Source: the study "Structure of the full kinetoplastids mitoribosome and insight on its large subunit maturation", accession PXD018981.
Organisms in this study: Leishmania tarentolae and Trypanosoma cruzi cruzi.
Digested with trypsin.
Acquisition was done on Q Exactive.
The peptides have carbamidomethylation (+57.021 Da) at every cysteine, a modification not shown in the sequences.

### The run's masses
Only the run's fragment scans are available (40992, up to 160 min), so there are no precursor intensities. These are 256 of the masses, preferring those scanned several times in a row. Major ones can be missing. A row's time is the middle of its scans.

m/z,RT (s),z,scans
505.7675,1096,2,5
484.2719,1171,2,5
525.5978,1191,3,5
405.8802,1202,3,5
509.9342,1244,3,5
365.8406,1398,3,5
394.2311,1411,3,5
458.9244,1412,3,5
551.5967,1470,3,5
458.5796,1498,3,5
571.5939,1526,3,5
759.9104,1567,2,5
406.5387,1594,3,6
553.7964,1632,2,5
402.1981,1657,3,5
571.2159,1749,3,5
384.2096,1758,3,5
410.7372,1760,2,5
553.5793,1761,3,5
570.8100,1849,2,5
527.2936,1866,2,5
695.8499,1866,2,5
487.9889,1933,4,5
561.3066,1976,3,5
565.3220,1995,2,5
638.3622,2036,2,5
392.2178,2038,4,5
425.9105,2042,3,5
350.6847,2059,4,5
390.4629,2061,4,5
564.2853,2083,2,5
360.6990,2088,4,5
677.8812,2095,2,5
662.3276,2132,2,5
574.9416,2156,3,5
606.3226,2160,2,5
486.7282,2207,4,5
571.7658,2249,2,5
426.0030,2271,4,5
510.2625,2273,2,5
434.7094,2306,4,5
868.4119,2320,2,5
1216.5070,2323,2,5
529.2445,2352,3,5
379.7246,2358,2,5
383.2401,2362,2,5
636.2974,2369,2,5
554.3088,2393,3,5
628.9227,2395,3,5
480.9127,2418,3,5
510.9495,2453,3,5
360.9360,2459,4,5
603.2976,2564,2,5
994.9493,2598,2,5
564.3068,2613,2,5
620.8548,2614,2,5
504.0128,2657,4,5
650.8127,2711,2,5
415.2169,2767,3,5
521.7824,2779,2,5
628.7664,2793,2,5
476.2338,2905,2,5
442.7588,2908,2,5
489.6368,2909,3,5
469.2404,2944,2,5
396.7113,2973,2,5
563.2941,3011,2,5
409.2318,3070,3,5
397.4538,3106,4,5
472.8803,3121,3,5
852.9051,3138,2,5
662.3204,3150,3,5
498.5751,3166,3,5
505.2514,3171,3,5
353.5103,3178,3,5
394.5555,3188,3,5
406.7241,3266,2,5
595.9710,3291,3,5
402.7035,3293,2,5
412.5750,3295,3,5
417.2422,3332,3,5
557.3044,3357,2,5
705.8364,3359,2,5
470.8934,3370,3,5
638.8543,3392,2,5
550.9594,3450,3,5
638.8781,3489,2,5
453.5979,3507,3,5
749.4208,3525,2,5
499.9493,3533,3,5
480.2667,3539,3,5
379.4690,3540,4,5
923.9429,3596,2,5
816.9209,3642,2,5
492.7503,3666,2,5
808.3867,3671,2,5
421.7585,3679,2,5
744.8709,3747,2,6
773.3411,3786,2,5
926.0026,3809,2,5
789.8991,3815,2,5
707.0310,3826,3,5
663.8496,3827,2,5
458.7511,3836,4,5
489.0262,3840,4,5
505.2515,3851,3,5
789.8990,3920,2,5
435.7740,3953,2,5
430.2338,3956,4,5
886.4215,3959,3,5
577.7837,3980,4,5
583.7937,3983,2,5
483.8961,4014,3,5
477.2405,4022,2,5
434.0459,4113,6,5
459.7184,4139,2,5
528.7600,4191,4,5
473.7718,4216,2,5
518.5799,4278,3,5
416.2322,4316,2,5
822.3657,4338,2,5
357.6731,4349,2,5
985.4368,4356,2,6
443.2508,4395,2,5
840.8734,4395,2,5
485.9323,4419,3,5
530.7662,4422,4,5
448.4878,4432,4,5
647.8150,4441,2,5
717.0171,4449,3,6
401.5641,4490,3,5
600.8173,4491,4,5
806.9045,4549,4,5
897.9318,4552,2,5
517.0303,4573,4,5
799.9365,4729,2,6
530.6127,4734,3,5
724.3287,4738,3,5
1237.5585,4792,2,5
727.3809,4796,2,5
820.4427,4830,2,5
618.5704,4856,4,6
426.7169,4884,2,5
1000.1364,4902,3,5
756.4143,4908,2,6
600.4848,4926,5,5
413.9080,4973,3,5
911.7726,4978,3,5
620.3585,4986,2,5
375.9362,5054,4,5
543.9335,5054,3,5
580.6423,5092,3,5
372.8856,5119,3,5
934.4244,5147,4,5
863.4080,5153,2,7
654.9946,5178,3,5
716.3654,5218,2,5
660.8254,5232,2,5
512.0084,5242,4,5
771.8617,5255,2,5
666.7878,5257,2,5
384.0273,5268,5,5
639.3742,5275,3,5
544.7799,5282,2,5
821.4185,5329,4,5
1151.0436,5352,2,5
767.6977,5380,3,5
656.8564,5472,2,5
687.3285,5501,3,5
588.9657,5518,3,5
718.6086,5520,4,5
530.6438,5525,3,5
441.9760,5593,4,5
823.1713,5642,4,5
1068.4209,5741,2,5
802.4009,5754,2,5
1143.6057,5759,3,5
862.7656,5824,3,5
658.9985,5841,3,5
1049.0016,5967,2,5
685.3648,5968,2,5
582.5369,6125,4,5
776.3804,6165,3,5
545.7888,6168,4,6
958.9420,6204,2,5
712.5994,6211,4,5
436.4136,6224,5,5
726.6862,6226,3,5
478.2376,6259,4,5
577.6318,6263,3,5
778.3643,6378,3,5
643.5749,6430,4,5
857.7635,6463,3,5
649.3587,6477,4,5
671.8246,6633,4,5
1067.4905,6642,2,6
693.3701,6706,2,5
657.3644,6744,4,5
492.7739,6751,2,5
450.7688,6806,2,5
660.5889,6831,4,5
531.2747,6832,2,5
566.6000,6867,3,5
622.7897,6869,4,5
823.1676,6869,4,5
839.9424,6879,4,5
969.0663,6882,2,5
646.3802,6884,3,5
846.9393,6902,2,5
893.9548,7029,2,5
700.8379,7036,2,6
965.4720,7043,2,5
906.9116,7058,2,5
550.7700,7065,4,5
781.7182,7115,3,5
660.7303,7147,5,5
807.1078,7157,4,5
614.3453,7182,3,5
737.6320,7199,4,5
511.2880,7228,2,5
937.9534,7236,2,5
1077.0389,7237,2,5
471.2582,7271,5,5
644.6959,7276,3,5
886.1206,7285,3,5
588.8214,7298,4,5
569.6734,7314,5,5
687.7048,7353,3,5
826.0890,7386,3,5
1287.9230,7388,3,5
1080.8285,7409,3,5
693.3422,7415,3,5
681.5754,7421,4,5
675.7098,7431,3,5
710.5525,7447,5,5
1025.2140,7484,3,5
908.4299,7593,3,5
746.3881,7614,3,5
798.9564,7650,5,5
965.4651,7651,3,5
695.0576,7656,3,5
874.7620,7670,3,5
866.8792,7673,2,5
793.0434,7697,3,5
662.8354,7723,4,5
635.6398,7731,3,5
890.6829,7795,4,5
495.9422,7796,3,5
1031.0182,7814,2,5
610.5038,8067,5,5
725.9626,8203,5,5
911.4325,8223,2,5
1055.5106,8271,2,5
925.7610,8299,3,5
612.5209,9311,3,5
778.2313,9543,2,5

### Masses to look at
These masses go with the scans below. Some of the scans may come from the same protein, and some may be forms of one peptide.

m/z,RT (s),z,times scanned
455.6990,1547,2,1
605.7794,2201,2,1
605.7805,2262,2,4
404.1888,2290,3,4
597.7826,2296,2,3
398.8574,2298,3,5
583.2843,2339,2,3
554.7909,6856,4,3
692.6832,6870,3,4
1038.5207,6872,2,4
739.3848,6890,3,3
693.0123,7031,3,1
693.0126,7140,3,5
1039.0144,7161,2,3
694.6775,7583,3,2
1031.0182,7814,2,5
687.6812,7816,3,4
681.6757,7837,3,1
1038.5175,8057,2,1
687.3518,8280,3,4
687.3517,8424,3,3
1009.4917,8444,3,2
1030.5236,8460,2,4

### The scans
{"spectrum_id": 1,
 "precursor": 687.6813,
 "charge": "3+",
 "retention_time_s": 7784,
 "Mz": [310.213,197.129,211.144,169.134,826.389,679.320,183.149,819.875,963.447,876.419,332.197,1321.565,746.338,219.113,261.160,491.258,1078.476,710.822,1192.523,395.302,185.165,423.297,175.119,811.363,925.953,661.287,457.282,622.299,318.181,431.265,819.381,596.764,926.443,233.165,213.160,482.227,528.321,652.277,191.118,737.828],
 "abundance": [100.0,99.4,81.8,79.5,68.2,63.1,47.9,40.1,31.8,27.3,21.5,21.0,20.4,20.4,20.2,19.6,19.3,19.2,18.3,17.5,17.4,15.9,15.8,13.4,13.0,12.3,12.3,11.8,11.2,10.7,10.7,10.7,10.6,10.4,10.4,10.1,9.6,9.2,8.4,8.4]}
First choice: LPVIFAVENN(deam)HFGMGTSAR (90%) or LPVIFAVEN(deam)NHFGMGTSAR (10%)
These differ only in where the modification sits.
From: pyruvate dehydrogenase (acetyl-transferring) (LtaPh_1813400, A0A640KF87)
Peaks accounted for (top candidate):
  310.21 b3
  197.13 int(PV)
  211.14 b2
  169.13 int(PV-CO)
  826.39 y8
  679.32 y7
  183.15 a2
  819.88 y15^2
  963.45 y9
  876.42 y16^2
  332.20 int(IFA)
  1321.57 y12
  746.34 y14^2
  219.11 int(FA)
  261.16 int(IF)
  491.26 y5
  1078.48 y10
  710.82 y13^2
  1192.52 y11
  395.30 a4
  185.17 int(VI-CO)
  423.30 b4
  175.12 y1
  811.36 y15-NH3^2
  925.95 y17^2
  661.29 y12^2
  457.28 int(PVIF)
  622.30 y6
  318.18 int(FAV)
  431.27 int(VIFA)
  596.76 y11^2
  233.17 int(IF-CO)
  213.16 int(VI)
  482.23 y9^2
  528.32 int(PVIFA)
  652.28 y12-H2O^2
  191.12 int(FA-CO)
  737.83 y14-NH3^2

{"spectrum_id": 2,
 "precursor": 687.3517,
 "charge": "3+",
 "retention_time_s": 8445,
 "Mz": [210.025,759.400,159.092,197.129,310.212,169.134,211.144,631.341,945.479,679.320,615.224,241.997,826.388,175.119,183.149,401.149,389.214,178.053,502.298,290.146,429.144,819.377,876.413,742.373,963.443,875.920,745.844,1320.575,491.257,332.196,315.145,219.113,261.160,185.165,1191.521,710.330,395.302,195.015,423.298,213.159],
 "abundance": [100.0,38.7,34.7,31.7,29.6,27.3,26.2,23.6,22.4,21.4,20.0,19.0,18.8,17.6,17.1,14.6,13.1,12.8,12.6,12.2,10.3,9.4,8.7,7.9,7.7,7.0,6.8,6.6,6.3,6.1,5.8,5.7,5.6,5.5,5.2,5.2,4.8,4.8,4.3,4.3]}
Against scan 1, this peptide measures about 0.99 Da lighter. Recurring here: scan 1's b2, b3, b4, y1, y5, y7, y8 and y9. Moved by the same mass, divided by the ion's charge: that scan's y12 to 1320.58, y13^2 to 710.33, y14^2 to 745.84, y15^2 to 819.38, y16^2 to 875.92.
First choice: LPVIFAVENNHFGMGTSAR (99%)
From: pyruvate dehydrogenase (acetyl-transferring) (LtaPh_1813400, A0A640KF87)
Peaks accounted for:
  310.21 b3
  211.14 b2
  679.32 y7
  826.39 y8
  175.12 y1
  183.15 a2
  819.38 y15^2
  963.44 y9
  875.92 y16^2
  745.84 y14^2
  1320.58 y12
  491.26 y5
  332.20 int(IFA)
  710.33 y13^2
  395.30 a4
  423.30 b4

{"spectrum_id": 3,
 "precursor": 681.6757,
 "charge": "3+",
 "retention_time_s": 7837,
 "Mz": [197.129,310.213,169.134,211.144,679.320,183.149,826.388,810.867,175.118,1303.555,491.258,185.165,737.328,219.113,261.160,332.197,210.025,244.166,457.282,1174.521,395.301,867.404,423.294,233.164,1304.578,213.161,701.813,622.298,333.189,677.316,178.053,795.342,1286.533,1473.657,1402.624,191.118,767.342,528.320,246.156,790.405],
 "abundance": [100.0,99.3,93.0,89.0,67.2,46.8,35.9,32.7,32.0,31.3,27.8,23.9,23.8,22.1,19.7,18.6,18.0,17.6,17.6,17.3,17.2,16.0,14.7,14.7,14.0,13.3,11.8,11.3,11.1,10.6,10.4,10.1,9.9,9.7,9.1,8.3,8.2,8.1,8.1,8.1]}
First choice: LPVIFAVEN(-nh3)NHFGMGTSAR (35%) or LPVIFAVENN(-nh3)HFGMGTSAR (35%)
These differ only in where the modification sits.
From: pyruvate dehydrogenase (acetyl-transferring) (LtaPh_1813400, A0A640KF87), if the peptide is right
Peaks accounted for (top candidate):
  197.13 int(PV)
  310.21 b3
  169.13 int(PV-CO)
  211.14 b2
  679.32 y7
  183.15 a2
  826.39 y8
  810.87 y15^2
  175.12 y1
  1303.56 y12
  491.26 y5
  185.17 int(VI-CO)
  737.33 y14^2
  219.11 int(FA)
  261.16 int(IF)
  332.20 int(IFA)
  457.28 int(PVIF)
  395.30 a4
  867.40 y16^2
  423.29 b4
  233.16 int(IF-CO)
  213.16 int(VI)
  701.81 y13^2
  622.30 y6
  333.19 y3
  1286.53 y12-NH3
  1473.66 y14
  1402.62 y13
  191.12 int(FA-CO)
  528.32 int(PVIFA)
  246.16 y2

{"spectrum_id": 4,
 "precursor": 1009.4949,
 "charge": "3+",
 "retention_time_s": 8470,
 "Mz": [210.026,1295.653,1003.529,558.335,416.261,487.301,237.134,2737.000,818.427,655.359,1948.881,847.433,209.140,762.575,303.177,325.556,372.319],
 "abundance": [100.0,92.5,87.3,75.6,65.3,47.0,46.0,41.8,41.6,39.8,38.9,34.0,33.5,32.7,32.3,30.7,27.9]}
First choice: HVAVTFYGDGAANQGQIYESMNIAALQR isolated at M+2 (90%)
From: pyruvate dehydrogenase (acetyl-transferring) (LtaPh_1813400, A0A640KF87)
Peaks accounted for:
  1295.65 y11
  1003.53 y9
  558.34 y5
  416.26 y3
  487.30 y4
  237.13 b2
  818.43 b7
  655.36 b6
  209.14 a2
  303.18 y2

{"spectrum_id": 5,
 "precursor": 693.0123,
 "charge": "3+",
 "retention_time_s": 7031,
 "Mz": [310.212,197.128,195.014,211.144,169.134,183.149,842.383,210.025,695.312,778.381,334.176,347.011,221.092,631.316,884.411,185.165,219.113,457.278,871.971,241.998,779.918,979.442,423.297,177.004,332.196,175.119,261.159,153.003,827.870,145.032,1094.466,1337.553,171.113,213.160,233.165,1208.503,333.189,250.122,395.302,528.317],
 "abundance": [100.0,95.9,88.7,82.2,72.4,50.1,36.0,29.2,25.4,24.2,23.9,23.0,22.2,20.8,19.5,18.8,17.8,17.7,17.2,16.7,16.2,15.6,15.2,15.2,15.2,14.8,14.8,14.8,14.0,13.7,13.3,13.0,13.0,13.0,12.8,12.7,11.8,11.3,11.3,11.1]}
Compared with scan 1, the neutral mass is about 15.99 Da heavier. Recurring here: scan 1's b2, b3, b4 and y1. Shifted by that mass: scan 1's y7 to 695.31, y8 to 842.38, y9 to 979.44, y10 to 1094.47, y11 to 1208.50.
First choice: LPVIFAVENN(deam)HFGM(ox)GTSAR (85%) or LPVIFAVEN(deam)NHFGM(ox)GTSAR (15%)
These differ only in where the modification sits.
From: pyruvate dehydrogenase (acetyl-transferring) (LtaPh_1813400, A0A640KF87)
Peaks accounted for (top candidate):
  310.21 b3
  211.14 b2
  183.15 a2
  842.38 y8
  695.31 y7
  778.38 y8-CH4SO
  631.32 y7-CH4SO
  884.41 y16^2
  457.28 int(PVIF)
  979.44 y9
  423.30 b4
  332.20 int(IFA)
  175.12 y1
  827.87 y15^2
  1094.47 y10
  1337.55 y12
  1208.50 y11
  333.19 y3
  395.30 a4
  528.32 int(PVIFA)

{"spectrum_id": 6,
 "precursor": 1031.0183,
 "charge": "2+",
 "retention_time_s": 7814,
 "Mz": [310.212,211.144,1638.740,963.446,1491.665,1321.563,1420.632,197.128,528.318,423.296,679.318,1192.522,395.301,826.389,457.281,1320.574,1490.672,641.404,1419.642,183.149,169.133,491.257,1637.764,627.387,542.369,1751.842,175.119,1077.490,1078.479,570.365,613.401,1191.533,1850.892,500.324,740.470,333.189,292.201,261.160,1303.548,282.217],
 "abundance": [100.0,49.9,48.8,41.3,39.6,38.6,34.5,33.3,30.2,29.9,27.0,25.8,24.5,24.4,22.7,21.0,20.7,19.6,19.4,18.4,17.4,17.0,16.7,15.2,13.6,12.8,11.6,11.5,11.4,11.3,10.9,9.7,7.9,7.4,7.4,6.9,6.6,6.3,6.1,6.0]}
The same neutral mass as scan 1, in a different charge state. The peaks in common include that scan's y1, y5, y7, y8, y9, y10, y11 and y12.
First choice: LPVIFAVENN(deam)HFGMGTSAR (55%) or LPVIFAVEN(deam)NHFGMGTSAR (40%)
These differ only in where the modification sits.
From: pyruvate dehydrogenase (acetyl-transferring) (LtaPh_1813400, A0A640KF87)
Peaks accounted for (top candidate):
  310.21 b3
  211.14 b2
  1638.74 y15
  963.45 y9
  1491.67 y14
  1321.56 y12
  1420.63 y13
  197.13 int(PV)
  528.32 int(PVIFA)
  423.30 b4
  679.32 y7
  1192.52 y11
  395.30 a4
  826.39 y8
  457.28 int(PVIF)
  641.40 b6
  183.15 a2
  169.13 int(PV-CO)
  491.26 y5
  627.39 int(PVIFAV)
  542.37 a5
  175.12 y1
  1078.48 y10
  570.37 b5
  1850.89 y17
  740.47 b7
  333.19 y3
  292.20 b3-H2O
  261.16 int(IF)
  1303.55 y12-H2O
  282.22 a3

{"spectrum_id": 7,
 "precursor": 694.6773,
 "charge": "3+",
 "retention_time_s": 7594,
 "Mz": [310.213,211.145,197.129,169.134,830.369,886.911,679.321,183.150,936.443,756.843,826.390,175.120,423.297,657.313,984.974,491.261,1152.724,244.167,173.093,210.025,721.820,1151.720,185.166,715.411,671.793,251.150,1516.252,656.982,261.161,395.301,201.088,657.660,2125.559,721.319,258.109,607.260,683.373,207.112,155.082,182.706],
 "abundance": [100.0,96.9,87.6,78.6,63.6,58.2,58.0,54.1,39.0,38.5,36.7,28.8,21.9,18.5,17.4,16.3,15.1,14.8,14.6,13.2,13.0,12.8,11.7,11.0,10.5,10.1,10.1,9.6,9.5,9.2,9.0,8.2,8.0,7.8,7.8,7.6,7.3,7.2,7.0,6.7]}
Relative to scan 2, this peptide measures about 21.98 Da heavier. The peaks in common include scan 2's b2, b3, b4, y1, y5, y7 and y8. Shifted by that mass, divided by the ion's charge: scan 2's y13^2 to 721.32, y14^2 to 756.84, y15^2 to 830.37, y16^2 to 886.91.
First choice: LPVIFAVENNHFGMGTSAR plus a sodium ion in place of a proton (+21.982 Da), site not determined (90%)
From: pyruvate dehydrogenase (acetyl-transferring) (LtaPh_1813400, A0A640KF87)
Peaks accounted for:
  310.21 b3
  211.15 b2
  197.13 int(PV)
  169.13 int(PV-CO)
  830.37 y15^2
  886.91 y16^2
  679.32 y7
  183.15 a2
  936.44 y17^2
  756.84 y14^2
  826.39 y8
  175.12 y1
  423.30 b4
  657.31 y18^3 13C
  984.97 y18^2
  491.26 y5
  721.82 y13^2 13C
  656.98 y18^3
  261.16 int(IF)
  395.30 a4
  721.32 y13^2

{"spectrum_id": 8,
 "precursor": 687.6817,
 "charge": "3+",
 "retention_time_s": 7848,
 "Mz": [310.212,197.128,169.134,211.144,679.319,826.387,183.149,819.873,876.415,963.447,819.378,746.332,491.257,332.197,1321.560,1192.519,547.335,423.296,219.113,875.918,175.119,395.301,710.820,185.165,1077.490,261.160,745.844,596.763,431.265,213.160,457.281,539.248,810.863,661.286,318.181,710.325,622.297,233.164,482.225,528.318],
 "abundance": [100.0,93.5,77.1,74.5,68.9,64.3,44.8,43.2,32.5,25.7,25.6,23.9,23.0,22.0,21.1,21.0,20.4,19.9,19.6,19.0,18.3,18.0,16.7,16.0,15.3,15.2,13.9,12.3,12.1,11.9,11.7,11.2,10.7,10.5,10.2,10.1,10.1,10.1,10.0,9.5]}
The same precursor as scan 1. A modification may sit on another residue here, which would move the fragments between the two sites. Shared peaks include scan 1's y11, y11^2, y12, y12^2, y13^2, y14^2, y15^2 and y16^2.
First choice: LPVIFAVEN(deam)NHFGMGTSAR (98%)
From: pyruvate dehydrogenase (acetyl-transferring) (LtaPh_1813400, A0A640KF87)
Peaks accounted for:
  310.21 b3
  197.13 int(PV)
  169.13 int(PV-CO)
  211.14 b2
  679.32 y7
  826.39 y8
  183.15 a2
  819.87 y15^2
  876.42 y16^2
  963.45 y9
  746.33 y14^2
  491.26 y5
  332.20 int(IFA)
  1321.56 y12
  1192.52 y11
  423.30 b4
  219.11 int(FA)
  175.12 y1
  395.30 a4
  710.82 y13^2
  185.17 int(VI-CO)
  1077.49 y10
  261.16 int(IF)
  596.76 y11^2
  431.27 int(VIFA)
  213.16 int(VI)
  457.28 int(PVIF)
  539.25 y10^2
  810.86 y15-H2O^2
  661.29 y12^2
  318.18 int(FAV)
  622.30 y6
  233.16 int(IF-CO)
  482.23 y9^2
  528.32 int(PVIFA)

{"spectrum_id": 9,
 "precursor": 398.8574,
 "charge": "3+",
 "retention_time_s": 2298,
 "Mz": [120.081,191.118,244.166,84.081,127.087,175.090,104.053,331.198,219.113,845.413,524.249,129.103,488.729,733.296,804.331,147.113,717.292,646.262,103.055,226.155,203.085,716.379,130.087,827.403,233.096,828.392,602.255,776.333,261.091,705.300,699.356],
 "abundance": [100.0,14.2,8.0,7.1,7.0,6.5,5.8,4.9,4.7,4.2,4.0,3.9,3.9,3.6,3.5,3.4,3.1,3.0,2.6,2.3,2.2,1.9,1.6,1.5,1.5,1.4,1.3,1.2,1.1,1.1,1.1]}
First choice: FAMENRDSPK (99%)
From: pyruvate dehydrogenase (acetyl-transferring) (LtaPh_1813400, A0A640KF87)
Peaks accounted for:
  120.08 imm. F
  191.12 a2
  244.17 y2
  84.08 imm. K-NH3
  175.09 int(AM-CO)
  104.05 imm. M
  331.20 y3
  219.11 b2
  845.41 y7
  524.25 y9^2
  129.10 y1-H2O
  488.73 y8^2
  147.11 y1
  226.16 y2-H2O
  203.09 int(AM)
  130.09 y1-NH3
  827.40 y7-H2O
  233.10 int(ME-CO)
  828.39 y7-NH3
  261.09 int(ME)

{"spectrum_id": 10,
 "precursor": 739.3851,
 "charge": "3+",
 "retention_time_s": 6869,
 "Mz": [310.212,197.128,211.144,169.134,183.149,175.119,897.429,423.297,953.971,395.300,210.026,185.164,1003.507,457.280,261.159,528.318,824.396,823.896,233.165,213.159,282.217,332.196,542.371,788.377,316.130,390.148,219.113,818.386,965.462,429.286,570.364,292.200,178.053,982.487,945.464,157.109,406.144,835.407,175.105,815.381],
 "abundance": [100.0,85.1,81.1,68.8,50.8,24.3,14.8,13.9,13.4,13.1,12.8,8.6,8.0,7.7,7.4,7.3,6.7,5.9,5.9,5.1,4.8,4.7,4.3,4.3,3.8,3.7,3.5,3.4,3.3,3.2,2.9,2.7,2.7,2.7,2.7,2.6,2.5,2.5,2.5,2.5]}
Relative to scan 2, the neutral mass is about 156.10 Da heavier. Shared peaks include scan 2's b2, b3, b4 and y1. Shifted by that mass, divided by the ion's charge: scan 2's y8 to 982.49 (y9 here), y13^2 to 788.38 (y14^2 here), y14^2 to 823.90 (y15^2 here), y15^2 to 897.43 (y16^2 here), y16^2 to 953.97 (y17^2 here).
First choice: LPVIFAVENNHFGMGTSARR (90%)
From: pyruvate dehydrogenase (acetyl-transferring) (LtaPh_1813400, A0A640KF87)
Peaks accounted for:
  310.21 b3
  197.13 int(PV)
  211.14 b2
  169.13 int(PV-CO)
  183.15 a2
  175.12 y1
  897.43 y16^2
  423.30 b4
  953.97 y17^2
  395.30 a4
  185.16 int(VI-CO)
  1003.51 y18^2
  457.28 int(PVIF)
  261.16 int(IF)
  528.32 int(PVIFA)
  824.40 y15^2 13C
  823.90 y15^2
  233.17 int(IF-CO)
  213.16 int(VI)
  282.22 a3
  332.20 int(IFA)
  542.37 a5
  788.38 y14^2
  219.11 int(FA)
  818.39 y8-NH3
  965.46 y9-NH3
  570.36 b5
  292.20 b3-H2O
  982.49 y9
  945.46 y17-NH3^2
  157.11 y1-H2O
  815.38 y15-NH3^2

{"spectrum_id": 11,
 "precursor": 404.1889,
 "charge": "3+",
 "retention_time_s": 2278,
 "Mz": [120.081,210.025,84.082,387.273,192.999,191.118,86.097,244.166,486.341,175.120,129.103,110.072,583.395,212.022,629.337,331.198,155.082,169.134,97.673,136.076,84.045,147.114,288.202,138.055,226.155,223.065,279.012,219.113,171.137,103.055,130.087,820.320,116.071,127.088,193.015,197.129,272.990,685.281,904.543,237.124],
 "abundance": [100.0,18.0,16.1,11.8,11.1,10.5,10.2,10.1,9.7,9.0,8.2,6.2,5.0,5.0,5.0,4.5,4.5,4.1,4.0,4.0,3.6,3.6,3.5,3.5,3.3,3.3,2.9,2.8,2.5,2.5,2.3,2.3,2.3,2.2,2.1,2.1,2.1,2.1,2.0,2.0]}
Relative to scan 9, this peptide measures about 15.99 Da heavier. The peaks in common include that scan's b2, y1, y2 and y3.
First choice: FAM(ox)ENRDSPK (90%)
From: pyruvate dehydrogenase (acetyl-transferring) (LtaPh_1813400, A0A640KF87)
Peaks accounted for:
  120.08 imm. F
  84.08 imm. K-NH3
  191.12 a2
  244.17 y2
  129.10 y1-H2O
  331.20 y3
  84.05 imm. E-H2O
  147.11 y1
  226.16 y2-H2O
  219.11 b2
  130.09 y1-NH3
Another precursor seems to contribute: KRGETGPVVLR, 3+, precursor 404.58. Ions: y1 175.12, y2 288.20, y3 387.27, y4 486.34, y5 583.40, b6 629.34

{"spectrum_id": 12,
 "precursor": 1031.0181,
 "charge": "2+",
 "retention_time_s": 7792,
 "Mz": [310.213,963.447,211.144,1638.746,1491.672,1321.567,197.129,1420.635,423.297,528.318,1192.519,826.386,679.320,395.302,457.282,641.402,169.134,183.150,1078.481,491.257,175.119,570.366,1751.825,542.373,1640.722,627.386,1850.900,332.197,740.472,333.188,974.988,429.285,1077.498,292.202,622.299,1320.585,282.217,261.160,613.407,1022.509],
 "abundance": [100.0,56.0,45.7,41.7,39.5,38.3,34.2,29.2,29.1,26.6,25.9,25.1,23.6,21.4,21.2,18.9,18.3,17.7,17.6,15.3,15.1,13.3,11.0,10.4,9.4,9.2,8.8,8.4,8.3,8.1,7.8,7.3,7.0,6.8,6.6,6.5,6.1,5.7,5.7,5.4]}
Same neutral mass as scan 1, in a different charge state and at about the same time. Shared peaks include that scan's y5, y6, y7, y8, y9, y10, y11 and y12.
First choice: LPVIFAVENN(deam)HFGMGTSAR (80%) or LPVIFAVEN(deam)NHFGMGTSAR (15%)
These differ only in where the modification sits.
From: pyruvate dehydrogenase (acetyl-transferring) (LtaPh_1813400, A0A640KF87)
Peaks accounted for (top candidate):
  310.21 b3
  963.45 y9
  211.14 b2
  1638.75 y15
  1491.67 y14
  1321.57 y12
  197.13 int(PV)
  1420.64 y13
  423.30 b4
  528.32 int(PVIFA)
  1192.52 y11
  826.39 y8
  679.32 y7
  395.30 a4
  457.28 int(PVIF)
  641.40 b6
  169.13 int(PV-CO)
  183.15 a2
  1078.48 y10
  491.26 y5
  175.12 y1
  570.37 b5
  1751.83 y16
  542.37 a5
  627.39 int(PVIFAV)
  1850.90 y17
  332.20 int(IFA)
  740.47 b7
  333.19 y3
  292.20 b3-H2O
  622.30 y6
  282.22 a3
  261.16 int(IF)
  613.41 a6
  1022.51 parent-NH3^2

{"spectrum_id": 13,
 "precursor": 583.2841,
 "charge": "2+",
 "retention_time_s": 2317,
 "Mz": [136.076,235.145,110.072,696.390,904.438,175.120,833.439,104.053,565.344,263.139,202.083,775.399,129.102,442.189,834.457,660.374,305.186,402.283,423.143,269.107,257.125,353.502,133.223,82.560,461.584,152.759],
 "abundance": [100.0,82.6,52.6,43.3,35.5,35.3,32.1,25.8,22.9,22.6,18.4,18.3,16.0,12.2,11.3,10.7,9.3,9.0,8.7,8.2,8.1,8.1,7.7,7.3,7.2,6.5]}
First choice: GGSMHMYKVR (99%)
From: pyruvate dehydrogenase (acetyl-transferring) (LtaPh_1813400, A0A640KF87)
Peaks accounted for:
  136.08 imm. Y
  110.07 imm. H
  696.39 y5
  175.12 y1
  833.44 y6
  104.05 imm. M
  565.34 y4
  202.08 b3
  402.28 y3
  269.11 int(MH)

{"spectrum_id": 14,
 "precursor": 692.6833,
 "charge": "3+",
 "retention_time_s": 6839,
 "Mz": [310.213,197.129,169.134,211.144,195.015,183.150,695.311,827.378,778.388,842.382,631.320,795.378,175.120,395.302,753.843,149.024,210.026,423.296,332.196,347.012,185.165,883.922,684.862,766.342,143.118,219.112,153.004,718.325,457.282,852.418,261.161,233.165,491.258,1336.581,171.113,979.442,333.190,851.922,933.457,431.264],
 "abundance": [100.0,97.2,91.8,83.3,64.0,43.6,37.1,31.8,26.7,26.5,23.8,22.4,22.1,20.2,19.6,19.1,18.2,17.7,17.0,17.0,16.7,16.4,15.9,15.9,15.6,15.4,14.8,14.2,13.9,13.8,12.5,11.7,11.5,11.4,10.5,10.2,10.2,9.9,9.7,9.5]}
Relative to scan 5, this peptide measures about 0.99 Da lighter. The peaks in common include scan 5's b2, b3, b4, y1, y3, y7, y8 and y9. Moved by the same mass, divided by the ion's charge: that scan's y12 to 1336.58, y15^2 to 827.38, y16^2 to 883.92.
First choice: LPVIFAVENNHFGM(ox)GTSAR (99%)
From: pyruvate dehydrogenase (acetyl-transferring) (LtaPh_1813400, A0A640KF87)
Peaks accounted for:
  310.21 b3
  197.13 int(PV)
  169.13 int(PV-CO)
  211.14 b2
  183.15 a2
  695.31 y7
  827.38 y15^2
  778.39 y8-CH4SO
  842.38 y8
  631.32 y7-CH4SO
  795.38 y15-CH4SO^2
  175.12 y1
  395.30 a4
  753.84 y14^2
  423.30 b4
  332.20 int(IFA)
  883.92 y16^2
  143.12 int(AV-CO)
  219.11 int(FA)
  718.33 y13^2
  457.28 int(PVIF)
  852.42 y16-CH4SO^2 13C
  261.16 int(IF)
  233.17 int(IF-CO)
  491.26 y5
  1336.58 y12
  171.11 int(AV)
  979.44 y9
  333.19 y3
  851.92 y16-CH4SO^2
  933.46 y17^2
  431.26 int(VIFA)

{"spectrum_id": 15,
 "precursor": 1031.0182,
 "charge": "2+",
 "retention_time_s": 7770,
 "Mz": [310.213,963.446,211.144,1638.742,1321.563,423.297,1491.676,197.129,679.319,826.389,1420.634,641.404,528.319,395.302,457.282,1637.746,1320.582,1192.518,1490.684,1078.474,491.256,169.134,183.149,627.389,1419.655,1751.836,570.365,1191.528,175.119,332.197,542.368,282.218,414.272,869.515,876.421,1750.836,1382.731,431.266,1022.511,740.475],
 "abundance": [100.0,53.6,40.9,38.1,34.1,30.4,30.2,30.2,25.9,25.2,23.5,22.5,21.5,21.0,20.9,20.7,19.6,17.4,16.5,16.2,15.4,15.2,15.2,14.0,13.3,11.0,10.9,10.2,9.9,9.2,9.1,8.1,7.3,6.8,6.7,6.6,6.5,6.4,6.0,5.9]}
Same neutral mass as scan 1, in a different charge state and at about the same time. The peaks in common include scan 1's y5, y7, y8, y9, y10, y11, y12 and y16^2.
First choice: LPVIFAVENN(deam)HFGMGTSAR (98%)
From: pyruvate dehydrogenase (acetyl-transferring) (LtaPh_1813400, A0A640KF87)
Peaks accounted for:
  310.21 b3
  963.45 y9
  211.14 b2
  1638.74 y15
  1321.56 y12
  423.30 b4
  1491.68 y14
  197.13 int(PV)
  679.32 y7
  826.39 y8
  1420.63 y13
  641.40 b6
  528.32 int(PVIFA)
  395.30 a4
  457.28 int(PVIF)
  1192.52 y11
  1078.47 y10
  491.26 y5
  169.13 int(PV-CO)
  183.15 a2
  627.39 int(PVIFAV)
  1751.84 y16
  570.37 b5
  175.12 y1
  332.20 int(IFA)
  542.37 a5
  282.22 a3
  869.52 b8
  876.42 y16^2
  431.27 int(VIFA)
  1022.51 parent-NH3^2
  740.48 b7

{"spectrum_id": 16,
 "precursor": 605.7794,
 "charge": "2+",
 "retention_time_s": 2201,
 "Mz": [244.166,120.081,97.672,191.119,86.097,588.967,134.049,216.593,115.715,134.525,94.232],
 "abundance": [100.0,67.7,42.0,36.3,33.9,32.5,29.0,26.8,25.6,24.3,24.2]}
First choice: FAM(ox)ENRDSPK (60%)
From: pyruvate dehydrogenase (acetyl-transferring) (LtaPh_1813400, A0A640KF87), if the peptide is right
Peaks accounted for:
  244.17 y2
  120.08 imm. F
  191.12 a2

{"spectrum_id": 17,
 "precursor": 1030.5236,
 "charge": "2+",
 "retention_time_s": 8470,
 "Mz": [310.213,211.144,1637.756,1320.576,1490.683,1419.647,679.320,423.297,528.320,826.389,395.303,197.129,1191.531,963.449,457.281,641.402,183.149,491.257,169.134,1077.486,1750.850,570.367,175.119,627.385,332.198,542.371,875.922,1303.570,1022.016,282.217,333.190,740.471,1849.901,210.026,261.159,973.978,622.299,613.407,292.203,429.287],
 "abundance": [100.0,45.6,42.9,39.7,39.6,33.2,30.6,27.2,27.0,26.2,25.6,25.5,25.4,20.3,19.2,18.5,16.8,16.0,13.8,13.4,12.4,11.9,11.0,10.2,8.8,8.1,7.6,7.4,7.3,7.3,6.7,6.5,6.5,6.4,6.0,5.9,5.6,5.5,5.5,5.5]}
The same neutral mass as scan 2, in a different charge state and at about the same time. The peaks in common include that scan's b4, y1, y5, y7, y8, y9, y12 and y16^2.
First choice: LPVIFAVENNHFGMGTSAR (99%)
From: pyruvate dehydrogenase (acetyl-transferring) (LtaPh_1813400, A0A640KF87)
Peaks accounted for:
  310.21 b3
  211.14 b2
  1637.76 y15
  1320.58 y12
  1490.68 y14
  1419.65 y13
  679.32 y7
  423.30 b4
  528.32 int(PVIFA)
  826.39 y8
  395.30 a4
  197.13 int(PV)
  1191.53 y11
  963.45 y9
  457.28 int(PVIF)
  641.40 b6
  183.15 a2
  491.26 y5
  169.13 int(PV-CO)
  1077.49 y10
  1750.85 y16
  570.37 b5
  175.12 y1
  627.39 int(PVIFAV)
  332.20 int(IFA)
  542.37 a5
  875.92 y16^2
  1022.02 parent-NH3^2
  282.22 a3
  333.19 y3
  740.47 b7
  1849.90 y17
  261.16 int(IF)
  973.98 y18^2
  622.30 y6
  613.41 a6
  292.20 b3-H2O

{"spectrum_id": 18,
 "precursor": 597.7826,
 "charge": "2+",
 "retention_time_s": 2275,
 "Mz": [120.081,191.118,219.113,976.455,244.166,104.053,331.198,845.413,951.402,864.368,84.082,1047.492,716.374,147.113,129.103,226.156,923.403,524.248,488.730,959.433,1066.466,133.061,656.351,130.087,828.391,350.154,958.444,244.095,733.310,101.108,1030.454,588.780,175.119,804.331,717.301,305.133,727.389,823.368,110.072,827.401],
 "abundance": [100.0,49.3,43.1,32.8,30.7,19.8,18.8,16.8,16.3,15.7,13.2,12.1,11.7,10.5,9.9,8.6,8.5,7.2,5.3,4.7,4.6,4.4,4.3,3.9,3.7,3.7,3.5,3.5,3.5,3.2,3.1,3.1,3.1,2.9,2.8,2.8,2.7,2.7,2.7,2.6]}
The same neutral mass as scan 9, at another charge and at about the same time. The peaks in common include scan 9's b2, y1, y2, y3, y7, y8^2 and y9^2.
First choice: FAMENRDSPK (99%)
From: pyruvate dehydrogenase (acetyl-transferring) (LtaPh_1813400, A0A640KF87)
Peaks accounted for:
  120.08 imm. F
  191.12 a2
  219.11 b2
  976.46 y8
  244.17 y2
  104.05 imm. M
  331.20 y3
  845.41 y7
  951.40 b8
  864.37 b7
  84.08 imm. K-NH3
  1047.49 y9
  716.37 y6
  147.11 y1
  129.10 y1-H2O
  226.16 y2-H2O
  923.40 a8
  524.25 y9^2
  488.73 y8^2
  959.43 y8-NH3
  130.09 y1-NH3
  828.39 y7-NH3
  350.15 b3
  958.44 y8-H2O
  244.10 int(EN)
  101.11 imm. K
  588.78 parent-H2O^2
  827.40 y7-H2O

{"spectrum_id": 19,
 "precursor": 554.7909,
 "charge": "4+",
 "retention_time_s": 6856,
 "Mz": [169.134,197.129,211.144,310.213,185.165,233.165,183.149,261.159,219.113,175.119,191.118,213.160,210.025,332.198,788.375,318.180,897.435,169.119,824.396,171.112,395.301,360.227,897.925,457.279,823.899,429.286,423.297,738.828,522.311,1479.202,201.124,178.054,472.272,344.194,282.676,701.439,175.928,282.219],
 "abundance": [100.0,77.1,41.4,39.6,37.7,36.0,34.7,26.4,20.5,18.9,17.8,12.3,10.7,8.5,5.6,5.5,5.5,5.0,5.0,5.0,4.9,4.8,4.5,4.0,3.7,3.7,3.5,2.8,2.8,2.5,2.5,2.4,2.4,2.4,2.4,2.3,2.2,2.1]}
Same neutral mass as scan 10, in a different charge state and at about the same time. Shared peaks include scan 10's b2, b3, b4, y1, y14^2, y15^2 and y16^2.
First choice: LPVIFAVENNHFGMGTSARR (90%)
From: pyruvate dehydrogenase (acetyl-transferring) (LtaPh_1813400, A0A640KF87)
Peaks accounted for:
  211.14 b2
  310.21 b3
  183.15 a2
  175.12 y1
  332.20 int(IFA)
  788.38 y14^2
  318.18 int(FAV)
  897.44 y16^2
  824.40 y15^2 13C
  395.30 a4
  360.23 int(VIF)
  457.28 int(PVIF)
  823.90 y15^2
  423.30 b4
  282.22 a3

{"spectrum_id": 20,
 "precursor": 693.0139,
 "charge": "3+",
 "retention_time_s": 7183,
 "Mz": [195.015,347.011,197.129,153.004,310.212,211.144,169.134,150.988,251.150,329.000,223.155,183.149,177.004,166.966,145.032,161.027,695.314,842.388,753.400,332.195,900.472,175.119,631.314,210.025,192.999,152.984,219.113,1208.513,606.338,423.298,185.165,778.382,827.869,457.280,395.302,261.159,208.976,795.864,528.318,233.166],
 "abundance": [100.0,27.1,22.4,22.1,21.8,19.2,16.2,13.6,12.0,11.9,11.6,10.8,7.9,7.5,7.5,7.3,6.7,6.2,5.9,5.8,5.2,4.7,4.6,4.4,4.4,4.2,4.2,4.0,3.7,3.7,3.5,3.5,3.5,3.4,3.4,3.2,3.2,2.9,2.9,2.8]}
First choice: LPVIFAVEN(deam)NHFGM(ox)GTSAR (45%) or LPVIFAVENN(deam)HFGM(ox)GTSAR (40%)
These differ only in where the modification sits.
From: pyruvate dehydrogenase (acetyl-transferring) (LtaPh_1813400, A0A640KF87)
Peaks accounted for (top candidate):
  310.21 b3
  211.14 b2
  183.15 a2
  695.31 y7
  842.39 y8
  175.12 y1
  631.31 y7-CH4SO
  1208.51 y11
  423.30 b4
  778.38 y8-CH4SO
  827.87 y15^2
  395.30 a4
  795.86 y15-CH4SO^2

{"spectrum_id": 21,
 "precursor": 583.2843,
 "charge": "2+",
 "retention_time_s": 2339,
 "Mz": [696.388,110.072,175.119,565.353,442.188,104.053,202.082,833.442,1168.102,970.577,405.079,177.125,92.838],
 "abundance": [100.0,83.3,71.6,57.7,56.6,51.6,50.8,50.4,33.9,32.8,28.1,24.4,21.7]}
Same precursor as scan 13 and at about the same time. The peaks in common include scan 13's b3, y1, y4, y5 and y6.
First choice: GGSMHMYKVR (99%)
From: pyruvate dehydrogenase (acetyl-transferring) (LtaPh_1813400, A0A640KF87)
Peaks accounted for:
  696.39 y5
  110.07 imm. H
  175.12 y1
  565.35 y4
  104.05 imm. M
  202.08 b3
  833.44 y6

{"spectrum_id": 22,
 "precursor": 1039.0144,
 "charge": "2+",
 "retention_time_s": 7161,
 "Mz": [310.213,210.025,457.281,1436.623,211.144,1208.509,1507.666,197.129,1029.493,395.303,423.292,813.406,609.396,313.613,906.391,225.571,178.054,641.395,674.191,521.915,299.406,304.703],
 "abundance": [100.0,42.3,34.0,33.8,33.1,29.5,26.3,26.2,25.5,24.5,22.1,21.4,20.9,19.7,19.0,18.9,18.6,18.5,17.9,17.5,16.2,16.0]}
First choice: LPVIFAVEN(deam)NHFGM(ox)GTSAR (40%) or LPVIFAVENN(deam)HFGM(ox)GTSAR (40%)
These differ only in where the modification sits.
From: pyruvate dehydrogenase (acetyl-transferring) (LtaPh_1813400, A0A640KF87), if the peptide is right
Peaks accounted for (top candidate):
  310.21 b3
  457.28 int(PVIF)
  1436.62 y13
  211.14 b2
  1208.51 y11
  1507.67 y14
  197.13 int(PV)
  395.30 a4
  423.29 b4
  641.40 b6

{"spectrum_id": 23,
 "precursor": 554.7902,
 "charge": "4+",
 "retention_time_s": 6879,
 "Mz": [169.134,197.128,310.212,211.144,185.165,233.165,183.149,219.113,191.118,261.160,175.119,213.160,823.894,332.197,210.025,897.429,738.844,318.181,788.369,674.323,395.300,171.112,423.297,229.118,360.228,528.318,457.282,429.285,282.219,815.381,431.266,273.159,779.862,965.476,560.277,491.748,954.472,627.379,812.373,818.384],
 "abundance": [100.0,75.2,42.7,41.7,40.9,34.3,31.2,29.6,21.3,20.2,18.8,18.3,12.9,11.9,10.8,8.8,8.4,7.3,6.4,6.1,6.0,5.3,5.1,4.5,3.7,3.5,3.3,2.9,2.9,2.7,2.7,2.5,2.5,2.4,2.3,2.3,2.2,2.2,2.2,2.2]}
Same neutral mass as scan 10, in a different charge state and at about the same time. The peaks in common include that scan's b2, b3, b4, y1, y14^2, y15^2 and y16^2.
First choice: LPVIFAVENNHFGMGTSARR (99%)
From: pyruvate dehydrogenase (acetyl-transferring) (LtaPh_1813400, A0A640KF87)
Peaks accounted for:
  310.21 b3
  211.14 b2
  183.15 a2
  175.12 y1
  823.89 y15^2
  332.20 int(IFA)
  897.43 y16^2
  738.84 y13^2
  318.18 int(FAV)
  788.37 y14^2
  674.32 y12^2
  395.30 a4
  423.30 b4
  360.23 int(VIF)
  528.32 int(PVIFA)
  457.28 int(PVIF)
  282.22 a3
  815.38 y15-NH3^2
  431.27 int(VIFA)
  779.86 y14-NH3^2
  560.28 y10^2
  491.75 y9^2

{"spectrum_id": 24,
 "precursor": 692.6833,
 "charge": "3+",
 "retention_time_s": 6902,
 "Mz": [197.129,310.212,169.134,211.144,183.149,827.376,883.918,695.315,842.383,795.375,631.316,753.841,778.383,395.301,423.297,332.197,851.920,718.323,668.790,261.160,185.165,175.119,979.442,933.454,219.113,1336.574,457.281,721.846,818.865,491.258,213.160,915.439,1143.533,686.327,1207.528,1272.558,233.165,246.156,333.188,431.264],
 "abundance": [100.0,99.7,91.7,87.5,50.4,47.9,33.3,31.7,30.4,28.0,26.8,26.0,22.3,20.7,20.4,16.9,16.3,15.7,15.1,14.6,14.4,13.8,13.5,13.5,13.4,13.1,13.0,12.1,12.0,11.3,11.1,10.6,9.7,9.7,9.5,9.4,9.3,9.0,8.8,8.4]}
Same precursor as scan 14. Recurring here: scan 14's y8, y9, y12, y13^2, y14^2, y15^2, y16^2 and y17^2.
First choice: LPVIFAVENNHFGM(ox)GTSAR (99%)
From: pyruvate dehydrogenase (acetyl-transferring) (LtaPh_1813400, A0A640KF87)
Peaks accounted for:
  197.13 int(PV)
  310.21 b3
  169.13 int(PV-CO)
  211.14 b2
  183.15 a2
  827.38 y15^2
  883.92 y16^2
  695.32 y7
  842.38 y8
  795.38 y15-CH4SO^2
  631.32 y7-CH4SO
  753.84 y14^2
  778.38 y8-CH4SO
  395.30 a4
  423.30 b4
  332.20 int(IFA)
  851.92 y16-CH4SO^2
  718.32 y13^2
  668.79 y12^2
  261.16 int(IF)
  185.17 int(VI-CO)
  175.12 y1
  979.44 y9
  933.45 y17^2
  219.11 int(FA)
  1336.57 y12
  457.28 int(PVIF)
  721.85 y14-CH4SO^2
  818.87 y15-NH3^2
  491.26 y5
  213.16 int(VI)
  915.44 y9-CH4SO
  1143.53 y11-CH4SO
  686.33 y13-CH4SO^2
  1207.53 y11
  233.17 int(IF-CO)
  246.16 y2
  333.19 y3
  431.26 int(VIFA)

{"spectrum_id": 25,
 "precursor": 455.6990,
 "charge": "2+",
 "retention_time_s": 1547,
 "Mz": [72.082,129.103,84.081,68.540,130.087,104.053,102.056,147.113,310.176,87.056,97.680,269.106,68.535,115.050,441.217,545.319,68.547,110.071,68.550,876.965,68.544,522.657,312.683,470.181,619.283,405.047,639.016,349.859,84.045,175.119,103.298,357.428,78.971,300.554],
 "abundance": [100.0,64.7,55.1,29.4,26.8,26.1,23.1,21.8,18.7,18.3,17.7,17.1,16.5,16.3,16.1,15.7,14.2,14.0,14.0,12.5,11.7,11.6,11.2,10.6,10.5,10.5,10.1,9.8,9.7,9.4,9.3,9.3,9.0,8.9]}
Compared with scan 13, the neutral mass is about 255.17 Da lighter. Moved by the same mass: that scan's y3 to 147.11 (y1 here), y4 to 310.18 (y2 here), y5 to 441.22 (y3 here).
First choice: GGSMHMYK (98%)
From: pyruvate dehydrogenase (acetyl-transferring) (LtaPh_1813400, A0A640KF87)
Peaks accounted for:
  129.10 y1-H2O
  84.08 imm. K-NH3
  130.09 y1-NH3
  104.05 imm. M
  147.11 y1
  310.18 y2
  87.06 a2
  115.05 b2
  441.22 y3
  110.07 imm. H
  470.18 b5

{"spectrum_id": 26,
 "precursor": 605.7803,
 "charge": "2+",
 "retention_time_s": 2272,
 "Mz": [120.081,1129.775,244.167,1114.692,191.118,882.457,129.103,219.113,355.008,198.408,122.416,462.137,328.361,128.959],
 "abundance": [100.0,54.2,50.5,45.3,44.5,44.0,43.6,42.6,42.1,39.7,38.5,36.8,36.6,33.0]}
First choice: FAM(ox)ENRDSPK (60%)
From: pyruvate dehydrogenase (acetyl-transferring) (LtaPh_1813400, A0A640KF87), if the peptide is right
Peaks accounted for:
  120.08 imm. F
  244.17 y2
  191.12 a2
  129.10 y1-H2O
  219.11 b2

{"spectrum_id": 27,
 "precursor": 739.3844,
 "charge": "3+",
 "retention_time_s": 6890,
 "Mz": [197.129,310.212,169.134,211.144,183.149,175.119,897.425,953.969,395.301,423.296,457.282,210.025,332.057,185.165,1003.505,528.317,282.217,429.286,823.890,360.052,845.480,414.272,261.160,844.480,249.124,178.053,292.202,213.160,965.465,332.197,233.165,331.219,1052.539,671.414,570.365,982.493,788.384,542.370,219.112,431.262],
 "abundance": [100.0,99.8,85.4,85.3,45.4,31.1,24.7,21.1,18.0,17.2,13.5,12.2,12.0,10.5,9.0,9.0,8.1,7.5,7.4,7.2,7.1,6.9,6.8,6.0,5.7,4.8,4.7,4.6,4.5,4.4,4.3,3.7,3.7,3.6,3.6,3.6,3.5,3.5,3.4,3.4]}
The same neutral mass as scan 23, at another charge and at about the same time. Recurring here: that scan's b2, b3, b4, y1, y15^2 and y16^2.
First choice: LPVIFAVENNHFGMGTSARR (90%)
From: pyruvate dehydrogenase (acetyl-transferring) (LtaPh_1813400, A0A640KF87)
Peaks accounted for:
  197.13 int(PV)
  310.21 b3
  169.13 int(PV-CO)
  211.14 b2
  183.15 a2
  175.12 y1
  897.43 y16^2
  953.97 y17^2
  395.30 a4
  423.30 b4
  457.28 int(PVIF)
  185.17 int(VI-CO)
  1003.51 y18^2
  528.32 int(PVIFA)
  282.22 a3
  823.89 y15^2
  261.16 int(IF)
  292.20 b3-H2O
  213.16 int(VI)
  965.47 y9-NH3
  332.20 int(IFA)
  233.17 int(IF-CO)
  331.22 y2
  570.37 b5
  982.49 y9
  542.37 a5
  219.11 int(FA)
  431.26 int(VIFA)

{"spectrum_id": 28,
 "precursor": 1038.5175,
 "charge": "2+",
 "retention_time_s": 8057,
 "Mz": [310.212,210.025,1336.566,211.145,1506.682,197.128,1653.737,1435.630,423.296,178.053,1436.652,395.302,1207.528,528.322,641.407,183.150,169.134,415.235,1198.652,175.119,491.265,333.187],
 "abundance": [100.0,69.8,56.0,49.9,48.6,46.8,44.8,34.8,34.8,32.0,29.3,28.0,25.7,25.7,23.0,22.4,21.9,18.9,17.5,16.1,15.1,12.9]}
The same neutral mass as scan 14, at another charge, but 20 min later. The peaks in common include scan 14's b2, b3, b4, y1, y3, y5 and y12.
First choice: LPVIFAVENNHFGM(ox)GTSAR (99%)
From: pyruvate dehydrogenase (acetyl-transferring) (LtaPh_1813400, A0A640KF87)
Peaks accounted for:
  310.21 b3
  1336.57 y12
  211.15 b2
  1506.68 y14
  197.13 int(PV)
  1653.74 y15
  1435.63 y13
  423.30 b4
  395.30 a4
  1207.53 y11
  641.41 b6
  183.15 a2
  169.13 int(PV-CO)
  175.12 y1
  491.27 y5
  333.19 y3

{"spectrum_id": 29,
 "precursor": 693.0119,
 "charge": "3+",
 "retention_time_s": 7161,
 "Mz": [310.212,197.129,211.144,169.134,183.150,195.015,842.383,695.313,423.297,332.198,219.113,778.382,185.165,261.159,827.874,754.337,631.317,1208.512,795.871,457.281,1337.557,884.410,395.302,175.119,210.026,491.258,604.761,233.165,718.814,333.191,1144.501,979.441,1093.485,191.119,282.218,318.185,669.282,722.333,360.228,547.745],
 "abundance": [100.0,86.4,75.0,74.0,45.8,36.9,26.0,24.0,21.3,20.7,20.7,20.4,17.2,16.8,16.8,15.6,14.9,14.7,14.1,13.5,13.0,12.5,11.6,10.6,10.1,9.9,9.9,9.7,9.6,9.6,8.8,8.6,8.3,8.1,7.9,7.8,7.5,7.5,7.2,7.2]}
Same precursor as scan 5, but 2 min later. A modification may sit on another residue here, which would move the fragments between the two sites. The peaks in common include that scan's y3, y7, y8, y9, y11, y12, y15^2 and y16^2.
First choice: LPVIFAVEN(deam)NHFGM(ox)GTSAR (80%) or LPVIFAVENN(deam)HFGM(ox)GTSAR (20%)
These differ only in where the modification sits.
From: pyruvate dehydrogenase (acetyl-transferring) (LtaPh_1813400, A0A640KF87)
Peaks accounted for (top candidate):
  310.21 b3
  197.13 int(PV)
  211.14 b2
  169.13 int(PV-CO)
  183.15 a2
  842.38 y8
  695.31 y7
  423.30 b4
  332.20 int(IFA)
  219.11 int(FA)
  778.38 y8-CH4SO
  261.16 int(IF)
  827.87 y15^2
  754.34 y14^2
  631.32 y7-CH4SO
  1208.51 y11
  795.87 y15-CH4SO^2
  457.28 int(PVIF)
  1337.56 y12
  884.41 y16^2
  395.30 a4
  175.12 y1
  491.26 y5
  604.76 y11^2
  233.17 int(IF-CO)
  718.81 y13^2
  333.19 y3
  979.44 y9
  1093.49 y10
  191.12 int(FA-CO)
  282.22 a3
  669.28 y12^2
  722.33 y14-CH4SO^2
  360.23 int(VIF)

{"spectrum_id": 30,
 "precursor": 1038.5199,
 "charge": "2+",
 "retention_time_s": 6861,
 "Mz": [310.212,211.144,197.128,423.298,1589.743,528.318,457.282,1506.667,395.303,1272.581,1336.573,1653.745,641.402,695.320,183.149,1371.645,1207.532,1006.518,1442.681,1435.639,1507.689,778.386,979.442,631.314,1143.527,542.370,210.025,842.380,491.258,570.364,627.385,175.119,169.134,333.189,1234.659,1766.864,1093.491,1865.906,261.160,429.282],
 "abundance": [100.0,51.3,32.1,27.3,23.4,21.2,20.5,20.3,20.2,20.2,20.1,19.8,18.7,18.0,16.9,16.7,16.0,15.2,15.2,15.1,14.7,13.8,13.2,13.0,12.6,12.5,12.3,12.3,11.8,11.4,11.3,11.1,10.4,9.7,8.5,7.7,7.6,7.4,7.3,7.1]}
Same neutral mass as scan 14, at another charge and at about the same time. The peaks in common include that scan's b4, y1, y3, y5, y7, y8, y9 and y12.
First choice: LPVIFAVENNHFGM(ox)GTSAR (99%)
From: pyruvate dehydrogenase (acetyl-transferring) (LtaPh_1813400, A0A640KF87)
Peaks accounted for:
  310.21 b3
  211.14 b2
  197.13 int(PV)
  423.30 b4
  1589.74 y15-CH4SO
  528.32 int(PVIFA)
  457.28 int(PVIF)
  1506.67 y14
  395.30 a4
  1272.58 y12-CH4SO
  1336.57 y12
  1653.75 y15
  641.40 b6
  695.32 y7
  183.15 a2
  1371.65 y13-CH4SO
  1207.53 y11
  1006.52 parent-CH4SO^2
  1442.68 y14-CH4SO
  1435.64 y13
  778.39 y8-CH4SO
  979.44 y9
  631.31 y7-CH4SO
  1143.53 y11-CH4SO
  542.37 a5
  842.38 y8
  491.26 y5
  570.36 b5
  627.39 int(PVIFAV)
  175.12 y1
  169.13 int(PV-CO)
  333.19 y3
  1234.66 b11
  1093.49 y10
  1865.91 y17
  261.16 int(IF)

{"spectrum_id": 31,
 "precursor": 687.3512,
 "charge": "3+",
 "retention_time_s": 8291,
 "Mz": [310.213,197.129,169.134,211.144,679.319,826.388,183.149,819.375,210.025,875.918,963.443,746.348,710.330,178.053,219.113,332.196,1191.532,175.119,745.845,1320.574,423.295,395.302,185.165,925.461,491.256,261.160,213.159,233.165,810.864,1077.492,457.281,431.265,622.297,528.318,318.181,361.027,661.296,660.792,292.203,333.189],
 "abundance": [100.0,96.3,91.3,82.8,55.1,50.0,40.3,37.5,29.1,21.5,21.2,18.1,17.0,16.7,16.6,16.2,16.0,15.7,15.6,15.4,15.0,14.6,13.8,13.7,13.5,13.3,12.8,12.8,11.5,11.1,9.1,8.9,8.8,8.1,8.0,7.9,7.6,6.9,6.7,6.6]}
The same neutral mass as scan 17, at another charge, but 3 min earlier. The peaks in common include that scan's y6, y7, y8, y9, y10, y11, y12 and y16^2.
First choice: LPVIFAVENNHFGMGTSAR (99%)
From: pyruvate dehydrogenase (acetyl-transferring) (LtaPh_1813400, A0A640KF87)
Peaks accounted for:
  310.21 b3
  197.13 int(PV)
  169.13 int(PV-CO)
  211.14 b2
  679.32 y7
  826.39 y8
  183.15 a2
  819.38 y15^2
  875.92 y16^2
  963.44 y9
  746.35 y14^2 13C
  710.33 y13^2
  219.11 int(FA)
  332.20 int(IFA)
  1191.53 y11
  175.12 y1
  745.85 y14^2
  1320.57 y12
  423.30 b4
  395.30 a4
  185.17 int(VI-CO)
  925.46 y17^2
  491.26 y5
  261.16 int(IF)
  213.16 int(VI)
  233.17 int(IF-CO)
  810.86 y15-NH3^2
  1077.49 y10
  457.28 int(PVIF)
  431.27 int(VIFA)
  622.30 y6
  528.32 int(PVIFA)
  318.18 int(FAV)
  661.30 y12^2 13C
  660.79 y12^2
  292.20 b3-H2O
  333.19 y3

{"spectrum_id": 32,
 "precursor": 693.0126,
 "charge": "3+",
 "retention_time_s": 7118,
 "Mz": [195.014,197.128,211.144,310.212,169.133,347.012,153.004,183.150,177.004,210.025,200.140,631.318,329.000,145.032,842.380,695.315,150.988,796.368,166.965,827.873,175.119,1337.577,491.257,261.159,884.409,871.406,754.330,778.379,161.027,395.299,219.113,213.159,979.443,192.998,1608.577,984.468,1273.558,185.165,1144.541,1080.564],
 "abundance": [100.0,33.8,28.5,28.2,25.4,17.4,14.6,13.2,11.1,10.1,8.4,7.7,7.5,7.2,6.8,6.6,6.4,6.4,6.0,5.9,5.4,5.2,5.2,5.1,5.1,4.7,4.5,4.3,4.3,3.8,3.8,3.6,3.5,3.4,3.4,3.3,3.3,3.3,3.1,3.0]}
First choice: LPVIFAVEN(deam)NHFGM(ox)GTSAR (50%) or LPVIFAVENN(deam)HFGM(ox)GTSAR (45%)
These differ only in where the modification sits.
From: pyruvate dehydrogenase (acetyl-transferring) (LtaPh_1813400, A0A640KF87)
Peaks accounted for (top candidate):
  211.14 b2
  310.21 b3
  183.15 a2
  631.32 y7-CH4SO
  842.38 y8
  695.32 y7
  827.87 y15^2
  175.12 y1
  491.26 y5
  884.41 y16^2
  754.33 y14^2
  778.38 y8-CH4SO
  979.44 y9
  1273.56 y12-CH4SO
  1080.56 b10-H2O

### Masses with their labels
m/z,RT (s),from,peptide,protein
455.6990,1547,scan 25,GGSMHMYK,pyruvate dehydrogenase (acetyl-transferring) (A0A640KF87)
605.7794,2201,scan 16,FAM(ox)ENRDSPK (uncertain),"pyruvate dehydrogenase (acetyl-transferring) (A0A640KF87), if the peptide is right"
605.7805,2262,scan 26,FAM(ox)ENRDSPK (uncertain),"pyruvate dehydrogenase (acetyl-transferring) (A0A640KF87), if the peptide is right"
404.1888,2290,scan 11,FAM(ox)ENRDSPK,pyruvate dehydrogenase (acetyl-transferring) (A0A640KF87)
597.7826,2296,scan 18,FAMENRDSPK,pyruvate dehydrogenase (acetyl-transferring) (A0A640KF87)
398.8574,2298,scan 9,FAMENRDSPK,pyruvate dehydrogenase (acetyl-transferring) (A0A640KF87)
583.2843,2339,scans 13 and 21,GGSMHMYKVR,pyruvate dehydrogenase (acetyl-transferring) (A0A640KF87)
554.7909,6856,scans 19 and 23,LPVIFAVENNHFGMGTSARR,pyruvate dehydrogenase (acetyl-transferring) (A0A640KF87)
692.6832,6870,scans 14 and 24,LPVIFAVENNHFGM(ox)GTSAR,pyruvate dehydrogenase (acetyl-transferring) (A0A640KF87)
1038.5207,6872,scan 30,LPVIFAVENNHFGM(ox)GTSAR,pyruvate dehydrogenase (acetyl-transferring) (A0A640KF87)
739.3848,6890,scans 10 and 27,LPVIFAVENNHFGMGTSARR,pyruvate dehydrogenase (acetyl-transferring) (A0A640KF87)
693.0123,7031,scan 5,LPVIFAVENN(deam)HFGM(ox)GTSAR (site uncertain),pyruvate dehydrogenase (acetyl-transferring) (A0A640KF87)
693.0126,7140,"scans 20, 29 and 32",LPVIFAVEN(deam)NHFGM(ox)GTSAR (site uncertain),pyruvate dehydrogenase (acetyl-transferring) (A0A640KF87)
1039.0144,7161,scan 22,LPVIFAVEN(deam)NHFGM(ox)GTSAR (only a guess),"pyruvate dehydrogenase (acetyl-transferring) (A0A640KF87), if the peptide is right"
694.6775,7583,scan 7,LPVIFAVENNHFGMGTSAR + a sodium ion in place of a proton (+21.982 Da) (site open),pyruvate dehydrogenase (acetyl-transferring) (A0A640KF87)
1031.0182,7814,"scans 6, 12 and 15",LPVIFAVENN(deam)HFGMGTSAR,pyruvate dehydrogenase (acetyl-transferring) (A0A640KF87)
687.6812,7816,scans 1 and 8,LPVIFAVEN(deam)NHFGMGTSAR,pyruvate dehydrogenase (acetyl-transferring) (A0A640KF87)
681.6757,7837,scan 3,LPVIFAVEN(-nh3)NHFGMGTSAR (only a guess),"pyruvate dehydrogenase (acetyl-transferring) (A0A640KF87), if the peptide is right"
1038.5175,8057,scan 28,LPVIFAVENNHFGM(ox)GTSAR,pyruvate dehydrogenase (acetyl-transferring) (A0A640KF87)
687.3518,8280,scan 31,LPVIFAVENNHFGMGTSAR,pyruvate dehydrogenase (acetyl-transferring) (A0A640KF87)
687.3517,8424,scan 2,LPVIFAVENNHFGMGTSAR,pyruvate dehydrogenase (acetyl-transferring) (A0A640KF87)
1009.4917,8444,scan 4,HVAVTFYGDGAANQGQIYESMNIAALQR isolated at M+2,pyruvate dehydrogenase (acetyl-transferring) (A0A640KF87)
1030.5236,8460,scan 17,LPVIFAVENNHFGMGTSAR,pyruvate dehydrogenase (acetyl-transferring) (A0A640KF87)

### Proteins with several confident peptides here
- Scans 1, 2, 4, 5, 6, 7, 8, 9, 10, 11, 12, 13, 14, 15, 17, 18, 19, 20, 21, 23, 24, 25, 27, 28, 29, 30, 31 and 32: 6 peptides of pyruvate dehydrogenase (acetyl-transferring) (LtaPh_1813400, A0A640KF87). These scans cover residues 136-145 and 169-226 of its 378 residues. Scans 3, 16, 22 and 26 may belong here too.